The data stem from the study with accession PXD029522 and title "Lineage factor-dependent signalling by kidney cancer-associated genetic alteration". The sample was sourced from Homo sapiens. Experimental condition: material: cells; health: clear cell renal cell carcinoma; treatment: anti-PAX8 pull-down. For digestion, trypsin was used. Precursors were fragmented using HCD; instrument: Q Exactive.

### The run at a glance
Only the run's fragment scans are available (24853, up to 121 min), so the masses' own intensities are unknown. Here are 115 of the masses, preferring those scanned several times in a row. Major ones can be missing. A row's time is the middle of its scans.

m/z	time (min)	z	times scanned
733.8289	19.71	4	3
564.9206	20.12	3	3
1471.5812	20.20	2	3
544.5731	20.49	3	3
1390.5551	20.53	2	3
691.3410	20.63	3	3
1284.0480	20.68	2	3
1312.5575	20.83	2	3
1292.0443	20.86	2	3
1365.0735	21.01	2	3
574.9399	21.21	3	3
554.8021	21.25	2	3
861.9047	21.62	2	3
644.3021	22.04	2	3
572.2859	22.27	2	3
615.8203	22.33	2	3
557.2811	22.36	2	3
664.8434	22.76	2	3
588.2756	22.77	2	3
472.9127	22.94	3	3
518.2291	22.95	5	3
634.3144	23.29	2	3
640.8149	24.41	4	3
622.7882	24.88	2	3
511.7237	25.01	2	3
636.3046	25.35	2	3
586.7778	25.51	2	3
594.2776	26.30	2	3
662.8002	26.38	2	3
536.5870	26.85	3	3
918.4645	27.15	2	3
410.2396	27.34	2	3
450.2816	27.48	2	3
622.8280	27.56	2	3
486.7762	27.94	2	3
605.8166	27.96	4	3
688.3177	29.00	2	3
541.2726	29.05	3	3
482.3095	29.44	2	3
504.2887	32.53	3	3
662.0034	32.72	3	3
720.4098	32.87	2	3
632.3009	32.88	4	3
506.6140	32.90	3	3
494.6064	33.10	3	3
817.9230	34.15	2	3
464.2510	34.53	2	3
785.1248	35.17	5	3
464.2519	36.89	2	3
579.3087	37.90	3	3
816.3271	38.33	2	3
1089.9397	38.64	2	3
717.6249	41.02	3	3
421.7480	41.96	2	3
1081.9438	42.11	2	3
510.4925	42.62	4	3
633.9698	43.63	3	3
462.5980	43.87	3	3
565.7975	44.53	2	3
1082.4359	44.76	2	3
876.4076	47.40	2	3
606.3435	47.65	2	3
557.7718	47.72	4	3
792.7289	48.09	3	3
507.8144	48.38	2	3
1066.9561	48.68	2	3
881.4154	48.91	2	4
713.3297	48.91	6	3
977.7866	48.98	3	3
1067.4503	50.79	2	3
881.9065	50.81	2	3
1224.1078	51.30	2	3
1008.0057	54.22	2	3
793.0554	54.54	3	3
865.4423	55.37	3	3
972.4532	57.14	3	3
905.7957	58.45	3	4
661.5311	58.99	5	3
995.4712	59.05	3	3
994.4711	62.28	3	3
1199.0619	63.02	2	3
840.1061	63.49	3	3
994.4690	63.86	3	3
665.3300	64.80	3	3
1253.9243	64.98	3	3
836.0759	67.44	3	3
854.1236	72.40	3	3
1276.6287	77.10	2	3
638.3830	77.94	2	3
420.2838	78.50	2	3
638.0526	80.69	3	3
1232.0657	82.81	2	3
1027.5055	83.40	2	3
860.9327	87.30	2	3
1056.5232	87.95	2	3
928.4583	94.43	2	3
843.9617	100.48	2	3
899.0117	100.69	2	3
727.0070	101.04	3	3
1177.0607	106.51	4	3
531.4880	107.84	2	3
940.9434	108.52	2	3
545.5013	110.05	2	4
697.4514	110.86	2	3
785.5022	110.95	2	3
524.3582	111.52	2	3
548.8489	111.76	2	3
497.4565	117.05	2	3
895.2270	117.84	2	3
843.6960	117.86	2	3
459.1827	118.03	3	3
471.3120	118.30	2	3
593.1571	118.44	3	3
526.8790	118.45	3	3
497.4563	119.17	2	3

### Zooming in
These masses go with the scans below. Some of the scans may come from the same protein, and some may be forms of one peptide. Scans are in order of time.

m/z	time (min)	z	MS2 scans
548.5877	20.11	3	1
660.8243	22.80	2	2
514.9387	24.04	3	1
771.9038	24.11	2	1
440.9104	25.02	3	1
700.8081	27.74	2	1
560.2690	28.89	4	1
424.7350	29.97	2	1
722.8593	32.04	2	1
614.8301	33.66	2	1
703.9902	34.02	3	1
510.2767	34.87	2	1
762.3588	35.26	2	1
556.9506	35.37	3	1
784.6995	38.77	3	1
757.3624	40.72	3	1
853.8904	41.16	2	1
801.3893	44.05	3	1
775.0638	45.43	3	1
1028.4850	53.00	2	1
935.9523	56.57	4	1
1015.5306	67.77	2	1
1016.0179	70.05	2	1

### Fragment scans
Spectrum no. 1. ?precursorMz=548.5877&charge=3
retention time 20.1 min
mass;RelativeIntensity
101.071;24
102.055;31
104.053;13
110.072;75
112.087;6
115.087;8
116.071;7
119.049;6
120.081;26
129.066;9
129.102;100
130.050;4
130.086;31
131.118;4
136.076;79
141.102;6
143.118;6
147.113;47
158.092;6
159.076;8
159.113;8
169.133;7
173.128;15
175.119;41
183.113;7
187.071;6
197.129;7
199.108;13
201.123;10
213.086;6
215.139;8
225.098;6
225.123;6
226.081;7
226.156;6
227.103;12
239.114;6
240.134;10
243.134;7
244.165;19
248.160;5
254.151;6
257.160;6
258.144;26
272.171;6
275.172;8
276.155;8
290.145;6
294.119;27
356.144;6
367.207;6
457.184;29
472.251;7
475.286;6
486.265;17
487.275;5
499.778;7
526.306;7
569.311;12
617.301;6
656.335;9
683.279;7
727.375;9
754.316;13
Best candidate: (+27.99)-QHYPEAYASPSHTK (prob. 90%)
What each peak is:
101.071 imm Q
102.055 imm E
110.072 imm H
116.071 y2-NH3^2
129.066 a1
129.102 y1-H2O
130.086 y1-NH3
136.076 imm Y
147.113 y1
248.160 y2
294.119 b2
367.207 y3-H2O
457.184 b3
472.251 y4
656.335 y6
683.279 b5
727.375 y7
754.316 b6

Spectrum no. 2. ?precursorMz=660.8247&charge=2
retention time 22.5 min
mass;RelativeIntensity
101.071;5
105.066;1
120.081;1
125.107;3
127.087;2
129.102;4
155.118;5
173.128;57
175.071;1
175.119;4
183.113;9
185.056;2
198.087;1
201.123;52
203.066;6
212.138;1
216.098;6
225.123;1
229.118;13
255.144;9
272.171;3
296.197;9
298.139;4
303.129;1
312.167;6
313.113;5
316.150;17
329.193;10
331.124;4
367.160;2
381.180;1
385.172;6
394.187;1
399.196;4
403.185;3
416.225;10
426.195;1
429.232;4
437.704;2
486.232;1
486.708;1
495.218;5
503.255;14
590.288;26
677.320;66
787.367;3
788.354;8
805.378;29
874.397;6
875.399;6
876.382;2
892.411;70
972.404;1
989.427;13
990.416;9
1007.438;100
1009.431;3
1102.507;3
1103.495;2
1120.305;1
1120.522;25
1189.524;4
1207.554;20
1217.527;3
Best candidate: LSIDSQSSSSGPR (prob. 99%)
What each peak is:
101.071 imm Q
173.128 a2
175.071 internal SS
175.119 y1
183.113 b2-H2O
185.056 internal DS-H2O
198.087 internal SQ-H2O
201.123 b2
203.066 internal DS
216.098 internal SQ
229.118 internal ID
255.144 y2-NH3
272.171 y2
296.197 b3-H2O
298.139 internal SID-H2O
303.129 internal SQS
312.167 y3-NH3
313.113 internal DSQ-H2O
316.150 internal SID
329.193 y3
331.124 internal DSQ
394.187 y8-H2O^2
399.196 y4-NH3
403.185 internal SIDS
416.225 y4
429.232 b4
437.704 y9-H2O^2
486.232 y5-NH3
495.218 y10-H2O^2
503.255 y5
590.288 y6
677.320 y7
787.367 y8-H2O
788.354 y8-NH3
805.378 y8
874.397 y9-H2O
875.399 y9-H2O isotope
892.411 y9
989.427 y10-H2O
990.416 y10-NH3
1007.438 y10
1102.507 y11-H2O
1103.495 y11-NH3
1120.522 y11
1207.554 y12

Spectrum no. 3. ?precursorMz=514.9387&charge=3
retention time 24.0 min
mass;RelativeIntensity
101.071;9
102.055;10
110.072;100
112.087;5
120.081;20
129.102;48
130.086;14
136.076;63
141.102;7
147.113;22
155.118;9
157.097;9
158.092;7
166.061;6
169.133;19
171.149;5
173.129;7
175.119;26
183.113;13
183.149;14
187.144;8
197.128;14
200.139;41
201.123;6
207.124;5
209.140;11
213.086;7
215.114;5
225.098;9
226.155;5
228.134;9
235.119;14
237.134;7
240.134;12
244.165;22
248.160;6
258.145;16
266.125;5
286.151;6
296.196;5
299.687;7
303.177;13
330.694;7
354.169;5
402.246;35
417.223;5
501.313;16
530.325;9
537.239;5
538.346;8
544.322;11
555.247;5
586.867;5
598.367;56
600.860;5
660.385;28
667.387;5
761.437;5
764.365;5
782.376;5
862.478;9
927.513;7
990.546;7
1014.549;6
Best candidate: NLSTHQTYPVVAGR (prob. 99%)
What each peak is:
101.071 imm Q
110.072 imm H
112.087 imm R-NH3
136.076 imm Y
158.092 y1-NH3
169.133 internal PV-CO
173.129 internal LS-CO
175.119 y1
183.113 internal LS-H2O
197.128 internal PV
200.139 a2
201.123 internal LS
215.114 y2-NH3
228.134 b2
266.125 internal HQ
286.151 y3-NH3
296.196 internal PVV
299.687 y6^2
303.177 y3
402.246 y4
501.313 y5
598.367 y6
761.437 y7
764.365 b7-H2O
782.376 b7
862.478 y8

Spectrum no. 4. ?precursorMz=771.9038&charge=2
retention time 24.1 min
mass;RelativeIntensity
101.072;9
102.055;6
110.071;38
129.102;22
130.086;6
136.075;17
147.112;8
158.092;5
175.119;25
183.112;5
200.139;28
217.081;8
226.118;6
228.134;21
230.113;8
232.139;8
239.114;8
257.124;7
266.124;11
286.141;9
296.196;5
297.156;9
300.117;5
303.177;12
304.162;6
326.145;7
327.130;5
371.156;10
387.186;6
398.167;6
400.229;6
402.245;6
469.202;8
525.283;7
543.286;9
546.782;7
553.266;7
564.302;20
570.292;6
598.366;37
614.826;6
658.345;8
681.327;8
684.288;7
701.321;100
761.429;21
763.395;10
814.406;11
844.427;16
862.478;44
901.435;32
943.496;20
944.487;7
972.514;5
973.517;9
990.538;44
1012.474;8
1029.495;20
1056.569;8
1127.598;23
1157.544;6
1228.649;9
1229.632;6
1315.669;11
Same neutral mass as scan 3, at another charge and at about the same time. Recurring here: scan 3's b2, y1, y3, y4, y6, y7 and y8.
Best candidate: NLSTHQTYPVVAGR (prob. 99%)
What each peak is:
101.072 imm Q
110.071 imm H
136.075 imm Y
158.092 y1-NH3
175.119 y1
200.139 a2
228.134 b2
230.113 internal QT
232.139 y2
239.114 internal TH
266.124 internal HQ
296.196 internal PVV
297.156 b3-H2O
303.177 y3
326.145 internal STH
402.245 y4
553.266 b5
564.302 y10^2
598.366 y6
614.826 y11^2
658.345 y12^2
681.327 b6
761.429 y7
763.395 parent-NH3^2
862.478 y8
973.517 y9-NH3
990.538 y9
1127.598 y10
1228.649 y11
1315.669 y12

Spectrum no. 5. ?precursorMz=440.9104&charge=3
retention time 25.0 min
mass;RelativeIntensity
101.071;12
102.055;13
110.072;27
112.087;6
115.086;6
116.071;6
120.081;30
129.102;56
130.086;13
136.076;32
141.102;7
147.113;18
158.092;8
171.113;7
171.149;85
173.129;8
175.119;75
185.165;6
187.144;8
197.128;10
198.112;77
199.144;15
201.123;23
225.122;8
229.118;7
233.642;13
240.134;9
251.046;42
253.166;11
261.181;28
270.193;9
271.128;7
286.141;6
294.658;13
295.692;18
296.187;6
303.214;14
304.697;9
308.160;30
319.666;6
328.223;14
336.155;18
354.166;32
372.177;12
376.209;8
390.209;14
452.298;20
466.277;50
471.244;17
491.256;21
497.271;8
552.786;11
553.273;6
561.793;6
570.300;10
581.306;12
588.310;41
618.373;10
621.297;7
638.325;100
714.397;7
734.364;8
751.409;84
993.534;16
Best candidate: VVEK(+114.03)IGDYKR (prob. 90%)
What each peak is:
102.055 imm E
112.087 imm R-NH3
136.076 imm Y
158.092 y1-NH3
171.113 internal IG
171.149 a2
175.119 y1
199.144 b2
201.123 internal VE-CO
229.118 internal VE
233.642 y3^2
286.141 internal IGD
303.214 y2
319.666 y5^2
354.166 internal EK(+114.03)-H2O
372.177 internal EK(+114.03)
376.209 y6^2
466.277 y3
471.244 internal VEK(+114.03)
497.271 y7^2
552.786 y8-H2O^2
561.793 y8^2
581.306 y4
621.297 y5-NH3
638.325 y5
751.409 y6
993.534 y7

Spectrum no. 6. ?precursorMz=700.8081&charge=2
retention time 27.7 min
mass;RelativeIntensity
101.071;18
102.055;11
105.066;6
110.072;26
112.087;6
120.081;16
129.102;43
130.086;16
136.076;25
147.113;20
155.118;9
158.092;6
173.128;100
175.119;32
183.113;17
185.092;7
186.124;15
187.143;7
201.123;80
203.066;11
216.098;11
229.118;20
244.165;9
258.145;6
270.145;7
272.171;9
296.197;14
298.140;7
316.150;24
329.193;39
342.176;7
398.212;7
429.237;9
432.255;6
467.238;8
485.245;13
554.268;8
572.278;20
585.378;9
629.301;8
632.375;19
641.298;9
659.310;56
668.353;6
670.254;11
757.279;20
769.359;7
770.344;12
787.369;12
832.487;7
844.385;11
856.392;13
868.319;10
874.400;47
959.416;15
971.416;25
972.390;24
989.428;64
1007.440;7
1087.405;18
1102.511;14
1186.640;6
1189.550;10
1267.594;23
Compared with scan 2, this peptide measures about 79.97 Da heavier. The peaks in common include scan 2's b2, b4, y1, y2 and y3. Shifted by that mass: that scan's y6 to 670.254, y7 to 757.279, y9 to 972.390, y10 to 1087.405.
Best candidate: LSIDSQSSSS(+79.97)GPR (prob. 90%); or LSIDSQSSS(+79.97)SGPR (prob. 5%)
These differ only in where the modification sits.
What each peak is for the leading candidate:
101.071 imm Q
112.087 imm R-NH3
158.092 y1-NH3
173.128 a2
175.119 y1
183.113 b2-H2O
201.123 b2
203.066 internal DS
216.098 internal SQ
229.118 internal ID
272.171 y2
296.197 b3-H2O
298.140 internal SID-H2O
316.150 internal SID
329.193 y3
398.212 y4-H3PO4
429.237 b4
485.245 y5-H3PO4
572.278 y6-H3PO4
659.310 y7-H3PO4
670.254 y6
757.279 y7
787.369 y8-H3PO4
868.319 y8-NH3
874.400 y9-H3PO4
972.390 y9
989.428 y10-H3PO4
1087.405 y10
1102.511 y11-H3PO4
1189.550 y12-H3PO4

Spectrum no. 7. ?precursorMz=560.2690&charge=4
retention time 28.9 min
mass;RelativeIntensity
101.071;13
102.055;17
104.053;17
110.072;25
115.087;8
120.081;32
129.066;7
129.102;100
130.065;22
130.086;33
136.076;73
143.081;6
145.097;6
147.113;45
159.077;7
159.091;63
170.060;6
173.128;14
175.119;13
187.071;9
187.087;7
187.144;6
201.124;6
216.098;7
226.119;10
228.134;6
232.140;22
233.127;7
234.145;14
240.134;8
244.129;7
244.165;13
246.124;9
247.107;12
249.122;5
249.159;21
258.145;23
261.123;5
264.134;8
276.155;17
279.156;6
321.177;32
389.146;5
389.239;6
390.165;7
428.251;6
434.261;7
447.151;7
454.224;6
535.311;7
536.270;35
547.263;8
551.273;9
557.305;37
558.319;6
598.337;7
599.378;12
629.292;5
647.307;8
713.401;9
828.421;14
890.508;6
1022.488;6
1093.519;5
Best candidate: KLGEMWNNTAADDKQPYEK (prob. 90%)
What each peak is:
101.071 imm Q
102.055 imm E
104.053 imm M
129.102 y1-H2O
130.086 y1-NH3
136.076 imm Y
147.113 y1
159.091 imm W
226.119 internal TAA-H2O
244.129 internal TAA
258.145 y2-H2O
276.155 y2
390.165 internal PYE
428.251 b4
454.224 y7^2
536.270 y4
547.263 y9^2
647.307 y5-NH3
1022.488 y8
1093.519 y9

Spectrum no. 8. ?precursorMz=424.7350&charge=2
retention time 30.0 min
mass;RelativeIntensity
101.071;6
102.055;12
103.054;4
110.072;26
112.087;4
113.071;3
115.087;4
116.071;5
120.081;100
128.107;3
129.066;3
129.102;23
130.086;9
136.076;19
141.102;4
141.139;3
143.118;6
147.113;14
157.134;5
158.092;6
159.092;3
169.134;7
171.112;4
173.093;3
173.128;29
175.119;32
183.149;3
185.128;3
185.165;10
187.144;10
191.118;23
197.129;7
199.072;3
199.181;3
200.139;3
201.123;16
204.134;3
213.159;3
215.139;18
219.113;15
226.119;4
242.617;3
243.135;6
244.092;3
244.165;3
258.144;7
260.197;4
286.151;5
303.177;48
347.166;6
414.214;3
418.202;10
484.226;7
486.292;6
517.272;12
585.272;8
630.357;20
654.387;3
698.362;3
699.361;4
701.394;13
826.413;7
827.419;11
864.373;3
Best candidate: FALVDQR (prob. 95%)
What each peak is:
101.071 imm Q
112.087 imm R-NH3
120.081 imm F
157.134 internal AL-CO
158.092 y1-NH3
175.119 y1
185.128 internal AL
185.165 internal LV-CO
191.118 a2
213.159 internal LV
219.113 b2
244.092 internal DQ
286.151 y2-NH3
303.177 y2
418.202 y3
517.272 y4
630.357 y5
701.394 y6
Likely also present: LESLGALTHGDR (3+, m/z 423.56): b2 243.135, y3 347.166, y4 484.226, y5 585.272, y6 698.362, y8 826.413

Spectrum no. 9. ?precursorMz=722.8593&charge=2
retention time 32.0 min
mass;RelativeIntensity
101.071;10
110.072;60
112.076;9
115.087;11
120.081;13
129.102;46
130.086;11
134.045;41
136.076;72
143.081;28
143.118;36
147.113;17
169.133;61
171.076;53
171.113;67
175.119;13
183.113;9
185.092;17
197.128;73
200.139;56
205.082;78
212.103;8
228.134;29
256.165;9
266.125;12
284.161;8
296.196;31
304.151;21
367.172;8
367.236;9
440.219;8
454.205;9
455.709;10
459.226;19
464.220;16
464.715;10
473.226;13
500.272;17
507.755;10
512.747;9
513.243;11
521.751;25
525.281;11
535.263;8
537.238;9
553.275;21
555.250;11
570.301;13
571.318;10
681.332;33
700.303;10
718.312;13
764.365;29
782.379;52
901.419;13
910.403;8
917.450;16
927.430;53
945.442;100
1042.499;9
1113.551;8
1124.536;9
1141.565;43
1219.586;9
Best candidate: NLSTHQTYPVVAD (prob. 99%)
What each peak is:
101.071 imm Q
110.072 imm H
134.045 y1
136.076 imm Y
143.118 internal VA-CO
169.133 internal PV-CO
171.113 internal VA
197.128 internal PV
200.139 a2
205.082 y2
228.134 b2
266.125 internal HQ
296.196 internal PVV
304.151 y3
367.172 internal THQ
367.236 internal PVVA
454.205 internal STHQ
464.220 b8-H2O^2
464.715 b8-NH3^2
473.226 b8^2
500.272 y5
512.747 b9-H2O^2
513.243 b9-NH3^2
521.751 b9^2
525.281 a5
535.263 b5-H2O
553.275 b5
681.332 b6
764.365 b7-H2O
782.379 b7
917.450 a8
927.430 b8-H2O
945.442 b8
1042.499 b9
1124.536 b10-NH3
1141.565 b10

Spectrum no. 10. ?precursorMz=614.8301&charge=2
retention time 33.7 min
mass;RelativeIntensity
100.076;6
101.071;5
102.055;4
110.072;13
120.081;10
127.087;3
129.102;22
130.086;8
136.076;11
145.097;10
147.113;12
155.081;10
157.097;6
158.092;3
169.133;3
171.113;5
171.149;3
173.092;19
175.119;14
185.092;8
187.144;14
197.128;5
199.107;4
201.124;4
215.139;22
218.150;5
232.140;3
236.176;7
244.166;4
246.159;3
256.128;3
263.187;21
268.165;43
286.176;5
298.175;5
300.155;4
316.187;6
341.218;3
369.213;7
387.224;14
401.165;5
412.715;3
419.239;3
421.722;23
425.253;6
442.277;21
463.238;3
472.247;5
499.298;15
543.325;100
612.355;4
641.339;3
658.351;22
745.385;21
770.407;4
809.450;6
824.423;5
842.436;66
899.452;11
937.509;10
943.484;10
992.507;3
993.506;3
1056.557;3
Best candidate: ATLTPSN(+0.98)TPLGR (prob. 99%)
What each peak is:
145.097 a2
155.081 b2-H2O
157.097 internal PS-CO
158.092 y1-NH3
171.113 internal LG
173.092 b2
175.119 y1
185.092 internal PS
187.144 internal TL-CO
197.128 internal TL-H2O
199.107 internal TP
215.139 internal TL
232.140 y2
268.165 b3-H2O
286.176 b3
298.175 internal TLT-H2O
316.187 internal TLT
369.213 b4-H2O
387.224 b4
401.165 internal TPSN(+0.98)
412.715 y8-H2O^2
421.722 y8^2
425.253 y4-NH3
442.277 y4
463.238 y9-H2O^2
472.247 y9^2
543.325 y5
658.351 y6
745.385 y7
824.423 y8-H2O
842.436 y8
943.484 y9

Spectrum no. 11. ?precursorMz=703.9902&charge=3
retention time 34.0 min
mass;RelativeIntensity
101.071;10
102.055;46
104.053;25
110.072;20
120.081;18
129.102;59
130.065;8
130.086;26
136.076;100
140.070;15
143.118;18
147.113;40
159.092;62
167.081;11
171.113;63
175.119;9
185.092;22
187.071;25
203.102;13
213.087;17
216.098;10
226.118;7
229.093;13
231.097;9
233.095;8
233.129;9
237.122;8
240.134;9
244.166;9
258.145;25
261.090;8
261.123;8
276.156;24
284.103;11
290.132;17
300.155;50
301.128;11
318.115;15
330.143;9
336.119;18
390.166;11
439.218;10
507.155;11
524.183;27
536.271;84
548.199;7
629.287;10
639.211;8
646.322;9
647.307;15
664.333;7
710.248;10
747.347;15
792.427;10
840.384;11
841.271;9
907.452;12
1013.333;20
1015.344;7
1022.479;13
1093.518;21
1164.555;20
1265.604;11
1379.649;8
Against scan 7, this peptide measures about 128.10 Da lighter. Shared peaks include scan 7's y1, y2, y4, y8 and y9. Moved by the same mass: scan 7's b4 to 300.155 (b3 here).
Best candidate: LGEMWNNTAADDKQPYEK (prob. 99%)
What each peak is:
101.071 imm Q
102.055 imm E
104.053 imm M
129.102 y1-H2O
130.086 y1-NH3
136.076 imm Y
143.118 a2
147.113 y1
159.092 imm W
171.113 b2
187.071 internal GE
216.098 internal NT
226.118 internal QP
229.093 internal NN
233.095 internal EM-CO
233.129 internal PY-CO
258.145 y2-H2O
261.090 internal EM
261.123 internal PY
276.156 y2
300.155 b3
301.128 internal WN
330.143 internal NNT
390.166 internal PYE
439.218 y3
536.271 y4
646.322 y5-H2O
647.307 y5-NH3
664.333 y5
747.347 y13^2
792.427 y6
840.384 y14^2
907.452 y7
1022.479 y8
1093.518 y9
1164.555 y10
1265.604 y11
1379.649 y12

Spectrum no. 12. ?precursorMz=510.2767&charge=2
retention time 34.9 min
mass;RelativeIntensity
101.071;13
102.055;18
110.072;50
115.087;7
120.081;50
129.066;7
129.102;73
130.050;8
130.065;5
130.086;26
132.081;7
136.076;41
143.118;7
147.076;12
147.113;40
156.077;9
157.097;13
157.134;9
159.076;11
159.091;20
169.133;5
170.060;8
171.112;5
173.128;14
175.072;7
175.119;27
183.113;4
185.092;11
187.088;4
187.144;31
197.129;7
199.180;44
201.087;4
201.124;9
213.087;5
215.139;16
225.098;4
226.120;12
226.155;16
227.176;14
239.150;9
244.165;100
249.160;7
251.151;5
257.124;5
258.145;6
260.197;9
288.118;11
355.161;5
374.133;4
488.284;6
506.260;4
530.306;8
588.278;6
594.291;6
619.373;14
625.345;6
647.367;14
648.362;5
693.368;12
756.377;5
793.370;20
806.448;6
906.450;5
Best candidate: ILSAEFDPK (prob. 99%)
What each peak is:
102.055 imm E
120.081 imm F
129.102 y1-H2O
130.086 y1-NH3
147.113 y1
199.180 a2
226.155 y2-H2O
227.176 b2
244.165 y2
288.118 internal SAE
506.260 y4
793.370 y7
906.450 y8

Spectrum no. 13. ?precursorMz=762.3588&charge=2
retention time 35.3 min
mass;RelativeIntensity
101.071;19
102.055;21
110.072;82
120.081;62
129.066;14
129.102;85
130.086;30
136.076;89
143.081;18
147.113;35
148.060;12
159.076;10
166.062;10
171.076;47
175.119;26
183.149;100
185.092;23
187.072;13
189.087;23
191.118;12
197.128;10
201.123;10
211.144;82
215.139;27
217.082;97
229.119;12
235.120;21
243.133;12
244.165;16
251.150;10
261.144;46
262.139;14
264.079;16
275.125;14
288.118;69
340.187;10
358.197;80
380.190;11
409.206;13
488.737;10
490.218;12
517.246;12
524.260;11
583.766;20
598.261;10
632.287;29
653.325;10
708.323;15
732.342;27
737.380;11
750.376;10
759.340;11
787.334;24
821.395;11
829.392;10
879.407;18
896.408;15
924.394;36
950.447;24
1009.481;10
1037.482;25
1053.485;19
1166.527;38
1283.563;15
Best candidate: TDAFSQHHLEPLE (prob. 99%)
What each peak is:
101.071 imm Q
102.055 imm E
110.072 imm H
120.081 imm F
148.060 y1
189.087 a2
217.082 b2
243.133 y2-H2O
261.144 y2
288.118 b3
340.187 y3-H2O
358.197 y3
380.190 internal HLE
490.218 internal SQHH
583.766 b10^2
632.287 b11^2
737.380 y6
759.340 a7
787.334 b7
924.394 b8
1009.481 a9
1037.482 b9
1166.527 b10

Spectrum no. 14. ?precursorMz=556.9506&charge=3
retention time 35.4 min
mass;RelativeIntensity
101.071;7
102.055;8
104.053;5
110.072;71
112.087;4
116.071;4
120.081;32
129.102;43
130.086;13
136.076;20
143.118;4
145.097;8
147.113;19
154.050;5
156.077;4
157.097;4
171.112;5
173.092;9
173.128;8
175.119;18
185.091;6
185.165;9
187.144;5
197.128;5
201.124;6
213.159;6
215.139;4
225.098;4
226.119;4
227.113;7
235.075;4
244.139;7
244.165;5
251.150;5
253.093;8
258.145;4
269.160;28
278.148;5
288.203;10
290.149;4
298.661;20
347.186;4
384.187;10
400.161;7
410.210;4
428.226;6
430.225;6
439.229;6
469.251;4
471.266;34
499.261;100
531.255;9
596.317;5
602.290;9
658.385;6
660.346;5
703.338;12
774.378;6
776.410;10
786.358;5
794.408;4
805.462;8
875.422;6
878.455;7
Best candidate: SRPSAPPTTATAFDHL (prob. 99%)
What each peak is:
110.072 imm H
112.087 imm R-NH3
120.081 imm F
145.097 internal TA-CO
157.097 internal PS-CO
173.092 internal TA
185.091 internal PS
225.098 internal DH-CO
227.113 b2-NH3
244.139 b2
251.150 y2-H2O
253.093 internal DH
269.160 y2
290.149 b6-NH3^2
298.661 b6^2
347.186 b7^2
384.187 y3
400.161 internal FDH
410.210 b4-H2O
428.226 b4
439.229 b9-H2O^2
471.266 a5
499.261 b5
531.255 y4
596.317 b6
602.290 y5
703.338 y6
774.378 y7
776.410 b8-H2O
794.408 b8
875.422 y8

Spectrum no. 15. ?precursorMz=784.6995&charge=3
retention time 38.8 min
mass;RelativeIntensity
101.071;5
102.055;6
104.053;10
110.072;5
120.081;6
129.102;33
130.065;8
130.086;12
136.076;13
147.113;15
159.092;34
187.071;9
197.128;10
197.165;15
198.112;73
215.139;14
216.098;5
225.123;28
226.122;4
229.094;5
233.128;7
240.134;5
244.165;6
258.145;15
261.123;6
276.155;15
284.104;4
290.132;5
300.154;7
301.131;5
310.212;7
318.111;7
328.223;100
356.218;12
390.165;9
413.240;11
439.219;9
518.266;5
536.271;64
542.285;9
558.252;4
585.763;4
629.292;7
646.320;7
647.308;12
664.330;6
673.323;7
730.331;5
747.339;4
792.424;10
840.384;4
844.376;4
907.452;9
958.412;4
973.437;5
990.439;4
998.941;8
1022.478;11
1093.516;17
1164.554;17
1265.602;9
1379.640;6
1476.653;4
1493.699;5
Compared with scan 7, the neutral mass is about 114.03 Da heavier. The peaks in common include that scan's y1, y2, y4, y8 and y9. Shifted by that mass: that scan's b4 to 542.285.
Best candidate: K(+114.03)LGEMWNNTAADDKQPYEK (prob. 90%)
What each peak is:
101.071 imm Q
102.055 imm E
104.053 imm M
129.102 y1-H2O
130.086 y1-NH3
136.076 imm Y
147.113 y1
159.092 imm W
187.071 internal GE
215.139 a1
216.098 internal NT
229.094 internal NN
233.128 internal PY-CO
258.145 y2-H2O
261.123 internal PY
276.155 y2
300.154 internal LGE
301.131 internal WN
318.111 internal GEM
328.223 a2
356.218 b2
390.165 internal PYE
413.240 b3
439.219 y3
518.266 y4-H2O
536.271 y4
542.285 b4
585.763 b9-H2O^2
646.320 y5-H2O
647.308 y5-NH3
664.330 y5
673.323 b5
792.424 y6
840.384 y14^2
907.452 y7
973.437 b7
998.941 y17^2
1022.478 y8
1093.516 y9
1164.554 y10
1265.602 y11
1379.640 y12
1476.653 y13-NH3
1493.699 y13

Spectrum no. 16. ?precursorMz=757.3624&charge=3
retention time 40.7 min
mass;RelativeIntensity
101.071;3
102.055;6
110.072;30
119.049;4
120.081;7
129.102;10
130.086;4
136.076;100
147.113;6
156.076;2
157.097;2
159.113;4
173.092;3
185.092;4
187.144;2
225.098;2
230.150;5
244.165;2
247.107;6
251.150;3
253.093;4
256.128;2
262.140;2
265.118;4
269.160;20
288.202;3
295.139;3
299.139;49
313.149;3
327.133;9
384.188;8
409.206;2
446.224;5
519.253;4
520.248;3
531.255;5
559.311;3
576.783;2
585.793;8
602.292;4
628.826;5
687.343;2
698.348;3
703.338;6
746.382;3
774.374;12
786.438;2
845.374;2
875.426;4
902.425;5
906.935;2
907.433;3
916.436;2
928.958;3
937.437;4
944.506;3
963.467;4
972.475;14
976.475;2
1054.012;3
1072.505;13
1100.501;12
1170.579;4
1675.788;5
Relative to scan 14, the neutral mass is about 601.24 Da heavier. Recurring here: that scan's y2, y3, y4, y5, y6, y7 and y8. Shifted by that mass: scan 14's b2 to 845.374 (b7 here), b5 to 1100.501 (b10 here).
Best candidate: YYSSTSRPSAPPTTATAFDHL (prob. 99%)
What each peak is:
110.072 imm H
120.081 imm F
136.076 imm Y
157.097 internal PS-CO
173.092 internal TA
185.092 internal PS
225.098 internal DH-CO
251.150 y2-H2O
253.093 internal DH
256.128 internal PSA
269.160 y2
299.139 a2
327.133 b2
384.188 y3
531.255 y4
576.783 y11-H2O^2
585.793 y11^2
602.292 y5
703.338 y6
774.374 y7
845.374 b7
875.426 y8
928.958 y18^2
963.467 y19-H2O^2
972.475 y19^2
976.475 y9
1054.012 y20^2
1072.505 a10
1100.501 b10
1170.579 y11

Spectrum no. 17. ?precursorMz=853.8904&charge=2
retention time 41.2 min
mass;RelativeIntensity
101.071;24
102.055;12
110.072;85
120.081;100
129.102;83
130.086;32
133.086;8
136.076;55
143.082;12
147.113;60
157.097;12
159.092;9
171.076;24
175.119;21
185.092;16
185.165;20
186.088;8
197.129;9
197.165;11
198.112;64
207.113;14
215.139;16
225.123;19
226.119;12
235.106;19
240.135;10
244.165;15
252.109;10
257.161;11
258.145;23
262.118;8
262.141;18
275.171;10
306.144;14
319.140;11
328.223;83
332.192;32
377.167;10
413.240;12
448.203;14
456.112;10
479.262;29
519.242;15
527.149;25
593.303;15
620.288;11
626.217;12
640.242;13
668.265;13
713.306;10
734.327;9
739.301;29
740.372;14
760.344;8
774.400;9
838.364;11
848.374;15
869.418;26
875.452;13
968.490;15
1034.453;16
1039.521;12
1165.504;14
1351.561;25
Against scan 15, this peptide measures about 645.31 Da lighter. Recurring here: that scan's b3 and y1. Shifted by that mass: that scan's y7 to 262.141 (y2 here), y8 to 377.167 (y3 here), y9 to 448.203 (y4 here), y10 to 519.242 (y5 here), y11 to 620.288 (y6 here).
Best candidate: K(+114.03)LGEMWNNTAADDK (prob. 90%)
What each peak is:
102.055 imm E
129.102 y1-H2O
130.086 y1-NH3
147.113 y1
159.092 imm W
215.139 a1
262.141 y2
328.223 a2
377.167 y3
413.240 b3
448.203 y4
519.242 y5
620.288 y6
734.327 y7
848.374 y8
1034.453 y9
1165.504 y10
1351.561 y12

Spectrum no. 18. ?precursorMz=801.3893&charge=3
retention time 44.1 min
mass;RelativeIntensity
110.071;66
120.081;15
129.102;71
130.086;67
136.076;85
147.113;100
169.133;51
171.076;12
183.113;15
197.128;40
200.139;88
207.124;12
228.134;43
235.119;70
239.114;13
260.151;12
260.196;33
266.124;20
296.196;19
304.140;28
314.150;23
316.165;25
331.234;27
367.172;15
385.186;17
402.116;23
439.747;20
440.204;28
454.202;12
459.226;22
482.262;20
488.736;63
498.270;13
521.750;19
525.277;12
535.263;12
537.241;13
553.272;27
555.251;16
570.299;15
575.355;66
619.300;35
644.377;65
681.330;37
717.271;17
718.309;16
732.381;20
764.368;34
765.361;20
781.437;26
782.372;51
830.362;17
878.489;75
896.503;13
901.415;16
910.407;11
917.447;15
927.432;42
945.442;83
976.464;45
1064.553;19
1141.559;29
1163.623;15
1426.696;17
Against scan 9, the neutral mass is about 957.44 Da heavier. The peaks in common include that scan's b2, b5, b6, b7, b8, b9^2 and b10.
Best candidate: NLSTHQTYPVVADPHS(+79.97)PFAIK (prob. 98%)
What each peak is:
110.071 imm H
120.081 imm F
129.102 y1-H2O
130.086 y1-NH3
136.076 imm Y
147.113 y1
169.133 internal PV-CO
197.128 internal PV
200.139 a2
207.124 internal PH-CO
228.134 b2
235.119 internal PH
239.114 internal TH
260.196 y2
266.124 internal HQ
296.196 internal PVV
316.165 internal PFA
331.234 y3
367.172 internal THQ
402.116 internal PHS(+79.97)
439.747 y8-H3PO4^2
454.202 internal STHQ
482.262 internal PVVAD
488.736 y8^2
521.750 b9^2
525.277 a5
535.263 b5-H2O
537.241 y9-H2O^2
553.272 b5
575.355 y5
644.377 y6-H3PO4
681.330 b6
717.271 internal PHS(+79.97)PFA
764.368 b7-H2O
781.437 y7-H3PO4
782.372 b7
878.489 y8-H3PO4
917.447 a8
927.432 b8-H2O
945.442 b8
976.464 y8
1064.553 y10-H3PO4
1141.559 b10
1163.623 y11-H3PO4
1426.696 b13

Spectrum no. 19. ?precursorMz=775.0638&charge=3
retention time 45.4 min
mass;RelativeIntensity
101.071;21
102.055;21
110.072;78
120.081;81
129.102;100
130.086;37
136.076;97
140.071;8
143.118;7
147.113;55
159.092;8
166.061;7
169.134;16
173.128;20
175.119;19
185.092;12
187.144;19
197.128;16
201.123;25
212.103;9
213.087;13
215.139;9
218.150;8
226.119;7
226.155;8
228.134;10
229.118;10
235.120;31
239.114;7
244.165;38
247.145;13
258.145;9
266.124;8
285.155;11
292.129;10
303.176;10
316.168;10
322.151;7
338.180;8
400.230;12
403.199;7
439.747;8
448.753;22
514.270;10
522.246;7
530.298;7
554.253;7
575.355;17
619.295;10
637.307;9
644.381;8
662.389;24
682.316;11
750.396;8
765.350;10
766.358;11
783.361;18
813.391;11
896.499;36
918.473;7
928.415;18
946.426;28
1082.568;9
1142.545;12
Best candidate: N(+0.98)LSTHQTYPVVADPHSPFAIK (prob. 95%)
What each peak is:
101.071 imm Q
110.072 imm H
120.081 imm F
129.102 y1-H2O
130.086 y1-NH3
136.076 imm Y
147.113 y1
169.134 internal PV-CO
185.092 internal SP
197.128 internal PV
201.123 a2
213.087 internal DP
229.118 b2
235.120 internal PH
239.114 internal TH
266.124 internal HQ
316.168 internal PFA
322.151 internal PHS
400.230 y7^2
403.199 internal SPFA
439.747 y8-H2O^2
448.753 y8^2
522.246 b9^2
554.253 b5
575.355 y5
637.307 internal PHSPFA
644.381 y6-H2O
662.389 y6
682.316 b6
765.350 b7-H2O
783.361 b7
896.499 y8
928.415 b8-H2O
946.426 b8
1082.568 y10
1142.545 b10

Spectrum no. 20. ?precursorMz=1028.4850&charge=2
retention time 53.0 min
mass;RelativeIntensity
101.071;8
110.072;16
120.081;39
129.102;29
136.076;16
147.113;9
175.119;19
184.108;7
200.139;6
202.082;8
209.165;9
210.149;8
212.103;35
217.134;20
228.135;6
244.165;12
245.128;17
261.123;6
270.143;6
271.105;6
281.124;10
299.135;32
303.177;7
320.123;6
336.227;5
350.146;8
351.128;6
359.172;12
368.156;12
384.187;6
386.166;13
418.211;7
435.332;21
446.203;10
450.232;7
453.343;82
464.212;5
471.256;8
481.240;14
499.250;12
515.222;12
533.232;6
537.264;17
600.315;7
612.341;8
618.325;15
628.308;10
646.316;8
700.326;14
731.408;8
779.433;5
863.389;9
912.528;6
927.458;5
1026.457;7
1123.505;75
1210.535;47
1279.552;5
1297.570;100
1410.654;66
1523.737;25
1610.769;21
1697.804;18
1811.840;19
Best candidate: FPNSSLLSSPYYYSSTSR (prob. 99%)
What each peak is:
120.081 imm F
136.076 imm Y
175.119 y1
184.108 internal PN-CO
202.082 internal NS
212.103 internal PN
217.134 a2
245.128 b2
261.123 internal PY
281.124 internal PNS-H2O
299.135 internal PNS
359.172 b3
386.166 internal PNSS
418.211 a4
446.203 b4
450.232 y4
499.250 internal PNSSL
515.222 b5-H2O
533.232 b5
537.264 y5
618.325 a6
628.308 b6-H2O
646.316 b6
700.326 y6
863.389 y7
1026.457 y8
1123.505 y9
1210.535 y10
1279.552 y11-H2O
1297.570 y11
1410.654 y12
1523.737 y13
1610.769 y14
1697.804 y15
1811.840 y16

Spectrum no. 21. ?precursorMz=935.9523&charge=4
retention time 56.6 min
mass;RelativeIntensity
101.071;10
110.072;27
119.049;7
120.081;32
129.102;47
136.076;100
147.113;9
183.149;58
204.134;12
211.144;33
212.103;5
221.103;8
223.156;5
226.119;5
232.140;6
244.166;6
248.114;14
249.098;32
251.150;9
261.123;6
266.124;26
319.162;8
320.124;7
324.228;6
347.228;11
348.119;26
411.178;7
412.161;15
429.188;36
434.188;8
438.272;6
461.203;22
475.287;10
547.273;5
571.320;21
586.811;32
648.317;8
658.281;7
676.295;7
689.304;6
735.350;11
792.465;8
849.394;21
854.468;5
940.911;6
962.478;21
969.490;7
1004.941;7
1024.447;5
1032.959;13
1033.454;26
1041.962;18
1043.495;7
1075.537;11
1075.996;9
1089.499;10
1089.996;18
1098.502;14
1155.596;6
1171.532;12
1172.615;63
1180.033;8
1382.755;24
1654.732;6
Best candidate: no confident match

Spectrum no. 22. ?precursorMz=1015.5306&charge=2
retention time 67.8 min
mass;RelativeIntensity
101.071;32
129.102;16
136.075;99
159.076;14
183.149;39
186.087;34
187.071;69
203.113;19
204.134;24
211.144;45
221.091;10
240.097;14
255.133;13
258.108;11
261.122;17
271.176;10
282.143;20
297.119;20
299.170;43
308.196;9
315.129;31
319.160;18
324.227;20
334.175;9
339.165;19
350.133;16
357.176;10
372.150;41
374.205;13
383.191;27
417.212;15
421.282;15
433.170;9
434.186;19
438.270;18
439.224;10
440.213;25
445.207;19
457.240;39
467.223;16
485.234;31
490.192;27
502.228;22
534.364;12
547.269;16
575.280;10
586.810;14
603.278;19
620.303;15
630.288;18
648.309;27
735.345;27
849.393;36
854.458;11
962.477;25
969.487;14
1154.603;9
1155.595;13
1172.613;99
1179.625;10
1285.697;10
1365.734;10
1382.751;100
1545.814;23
Best candidate: GEQGLYPLPLLNSTLDDGK (prob. 99%)
What each peak is:
101.071 imm Q
129.102 y1-H2O
136.075 imm Y
159.076 a2
183.149 internal PL-CO
186.087 internal QG
187.071 b2
204.134 y2
211.144 internal PL
240.097 internal EQ-H2O
258.108 internal EQ
261.122 internal YP
297.119 b3-H2O
299.170 internal QGL
308.196 internal PLP
315.129 b3
319.160 y3
324.227 internal LPL
334.175 internal GLY
372.150 b4
374.205 internal LYP
421.282 internal PLPL
434.186 y4
438.270 internal PLLN
457.240 a5
467.223 b5-H2O
485.234 b5
534.364 internal PLPLL
547.269 y5
586.810 y11^2
630.288 b6-H2O
735.345 y7
849.393 y8
962.477 y9
1154.603 y11-H2O
1155.595 y11-NH3
1172.613 y11
1285.697 y12
1365.734 y13-NH3
1545.814 y14

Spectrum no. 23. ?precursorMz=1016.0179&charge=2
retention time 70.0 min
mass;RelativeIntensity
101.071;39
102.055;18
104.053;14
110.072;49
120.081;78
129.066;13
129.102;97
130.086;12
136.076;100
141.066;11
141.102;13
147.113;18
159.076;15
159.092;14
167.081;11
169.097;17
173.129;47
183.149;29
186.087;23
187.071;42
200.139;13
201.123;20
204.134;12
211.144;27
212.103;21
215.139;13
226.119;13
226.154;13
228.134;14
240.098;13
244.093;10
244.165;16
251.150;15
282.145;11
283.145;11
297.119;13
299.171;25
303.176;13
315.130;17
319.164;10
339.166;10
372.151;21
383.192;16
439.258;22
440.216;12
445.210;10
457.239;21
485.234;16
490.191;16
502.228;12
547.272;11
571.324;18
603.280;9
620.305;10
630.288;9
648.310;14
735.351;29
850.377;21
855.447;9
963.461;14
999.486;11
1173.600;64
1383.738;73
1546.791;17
Against scan 22, this peptide measures about 0.97 Da heavier. The peaks in common include scan 22's b2, b3, b4, b5, y2, y3, y5 and y7. Moved by the same mass: scan 22's y8 to 850.377, y9 to 963.461, y11 to 1173.600, y14 to 1546.791.
Best candidate: GEQGLYPLPLLN(+0.98)STLDDGK (prob. 99%)
What each peak is:
101.071 imm Q
102.055 imm E
129.102 y1-H2O
130.086 y1-NH3
136.076 imm Y
147.113 y1
159.076 a2
187.071 b2
204.134 y2
297.119 b3-H2O
299.171 internal QGL
315.130 b3
319.164 y3
372.151 b4
439.258 internal PLLN(+0.98)
457.239 a5
485.234 b5
547.272 y5
630.288 b6-H2O
735.351 y7
850.377 y8
963.461 y9
1173.600 y11
1546.791 y14

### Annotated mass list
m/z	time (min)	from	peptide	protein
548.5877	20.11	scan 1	(+27.99)-QHYPEAYASPSHTK	PAX8
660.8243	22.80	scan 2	LSIDSQSSSSGPR	PAX8
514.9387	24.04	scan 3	NLSTHQTYPVVAGR	a variant or close relative of PAX8
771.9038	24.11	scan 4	NLSTHQTYPVVAGR	a variant or close relative of PAX8
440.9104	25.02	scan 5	VVEK(+114.03)IGDYKR	PAX8
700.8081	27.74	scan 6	LSIDSQSSSS(+79.97)GPR (site uncertain)	PAX8
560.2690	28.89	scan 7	KLGEMWNNTAADDKQPYEK	HMGB1
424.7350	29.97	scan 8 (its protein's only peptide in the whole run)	FALVDQR	POGK (rests on one peptide)
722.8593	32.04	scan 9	NLSTHQTYPVVAD	PAX8
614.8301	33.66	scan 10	ATLTPSN(+0.98)TPLGR	PAX8
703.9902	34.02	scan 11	LGEMWNNTAADDKQPYEK	HMGB1
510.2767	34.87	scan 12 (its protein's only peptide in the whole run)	ILSAEFDPK	HLX (rests on one peptide)
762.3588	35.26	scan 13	TDAFSQHHLEPLE	PAX8
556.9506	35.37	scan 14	SRPSAPPTTATAFDHL	PAX8
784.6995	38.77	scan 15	K(+114.03)LGEMWNNTAADDKQPYEK	HMGB1
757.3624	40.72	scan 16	YYSSTSRPSAPPTTATAFDHL	PAX8
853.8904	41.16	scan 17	K(+114.03)LGEMWNNTAADDK	HMGB1 (or a close relative)
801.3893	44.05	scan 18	NLSTHQTYPVVADPHS(+79.97)PFAIK	PAX8
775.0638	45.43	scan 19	N(+0.98)LSTHQTYPVVADPHSPFAIK	PAX8
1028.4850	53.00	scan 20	FPNSSLLSSPYYYSSTSR	PAX8
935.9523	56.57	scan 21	unlabelled	-
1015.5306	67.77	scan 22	GEQGLYPLPLLNSTLDDGK	PAX8
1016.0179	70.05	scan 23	GEQGLYPLPLLN(+0.98)STLDDGK	PAX8

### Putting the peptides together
- Scans 1, 2, 3, 4, 5, 6, 9, 10, 13, 14, 16, 18, 19, 20, 22 and 23: 12 peptides of Paired box protein Pax-8 (PAX8, Q06710) or of its close relatives.
- Scans 7, 11, 15 and 17: 3 peptides of High mobility group protein B1 (HMGB1, P09429). These scans cover residues 128-146 of its 215 residues. 1 of the peptides could also come from a close relative.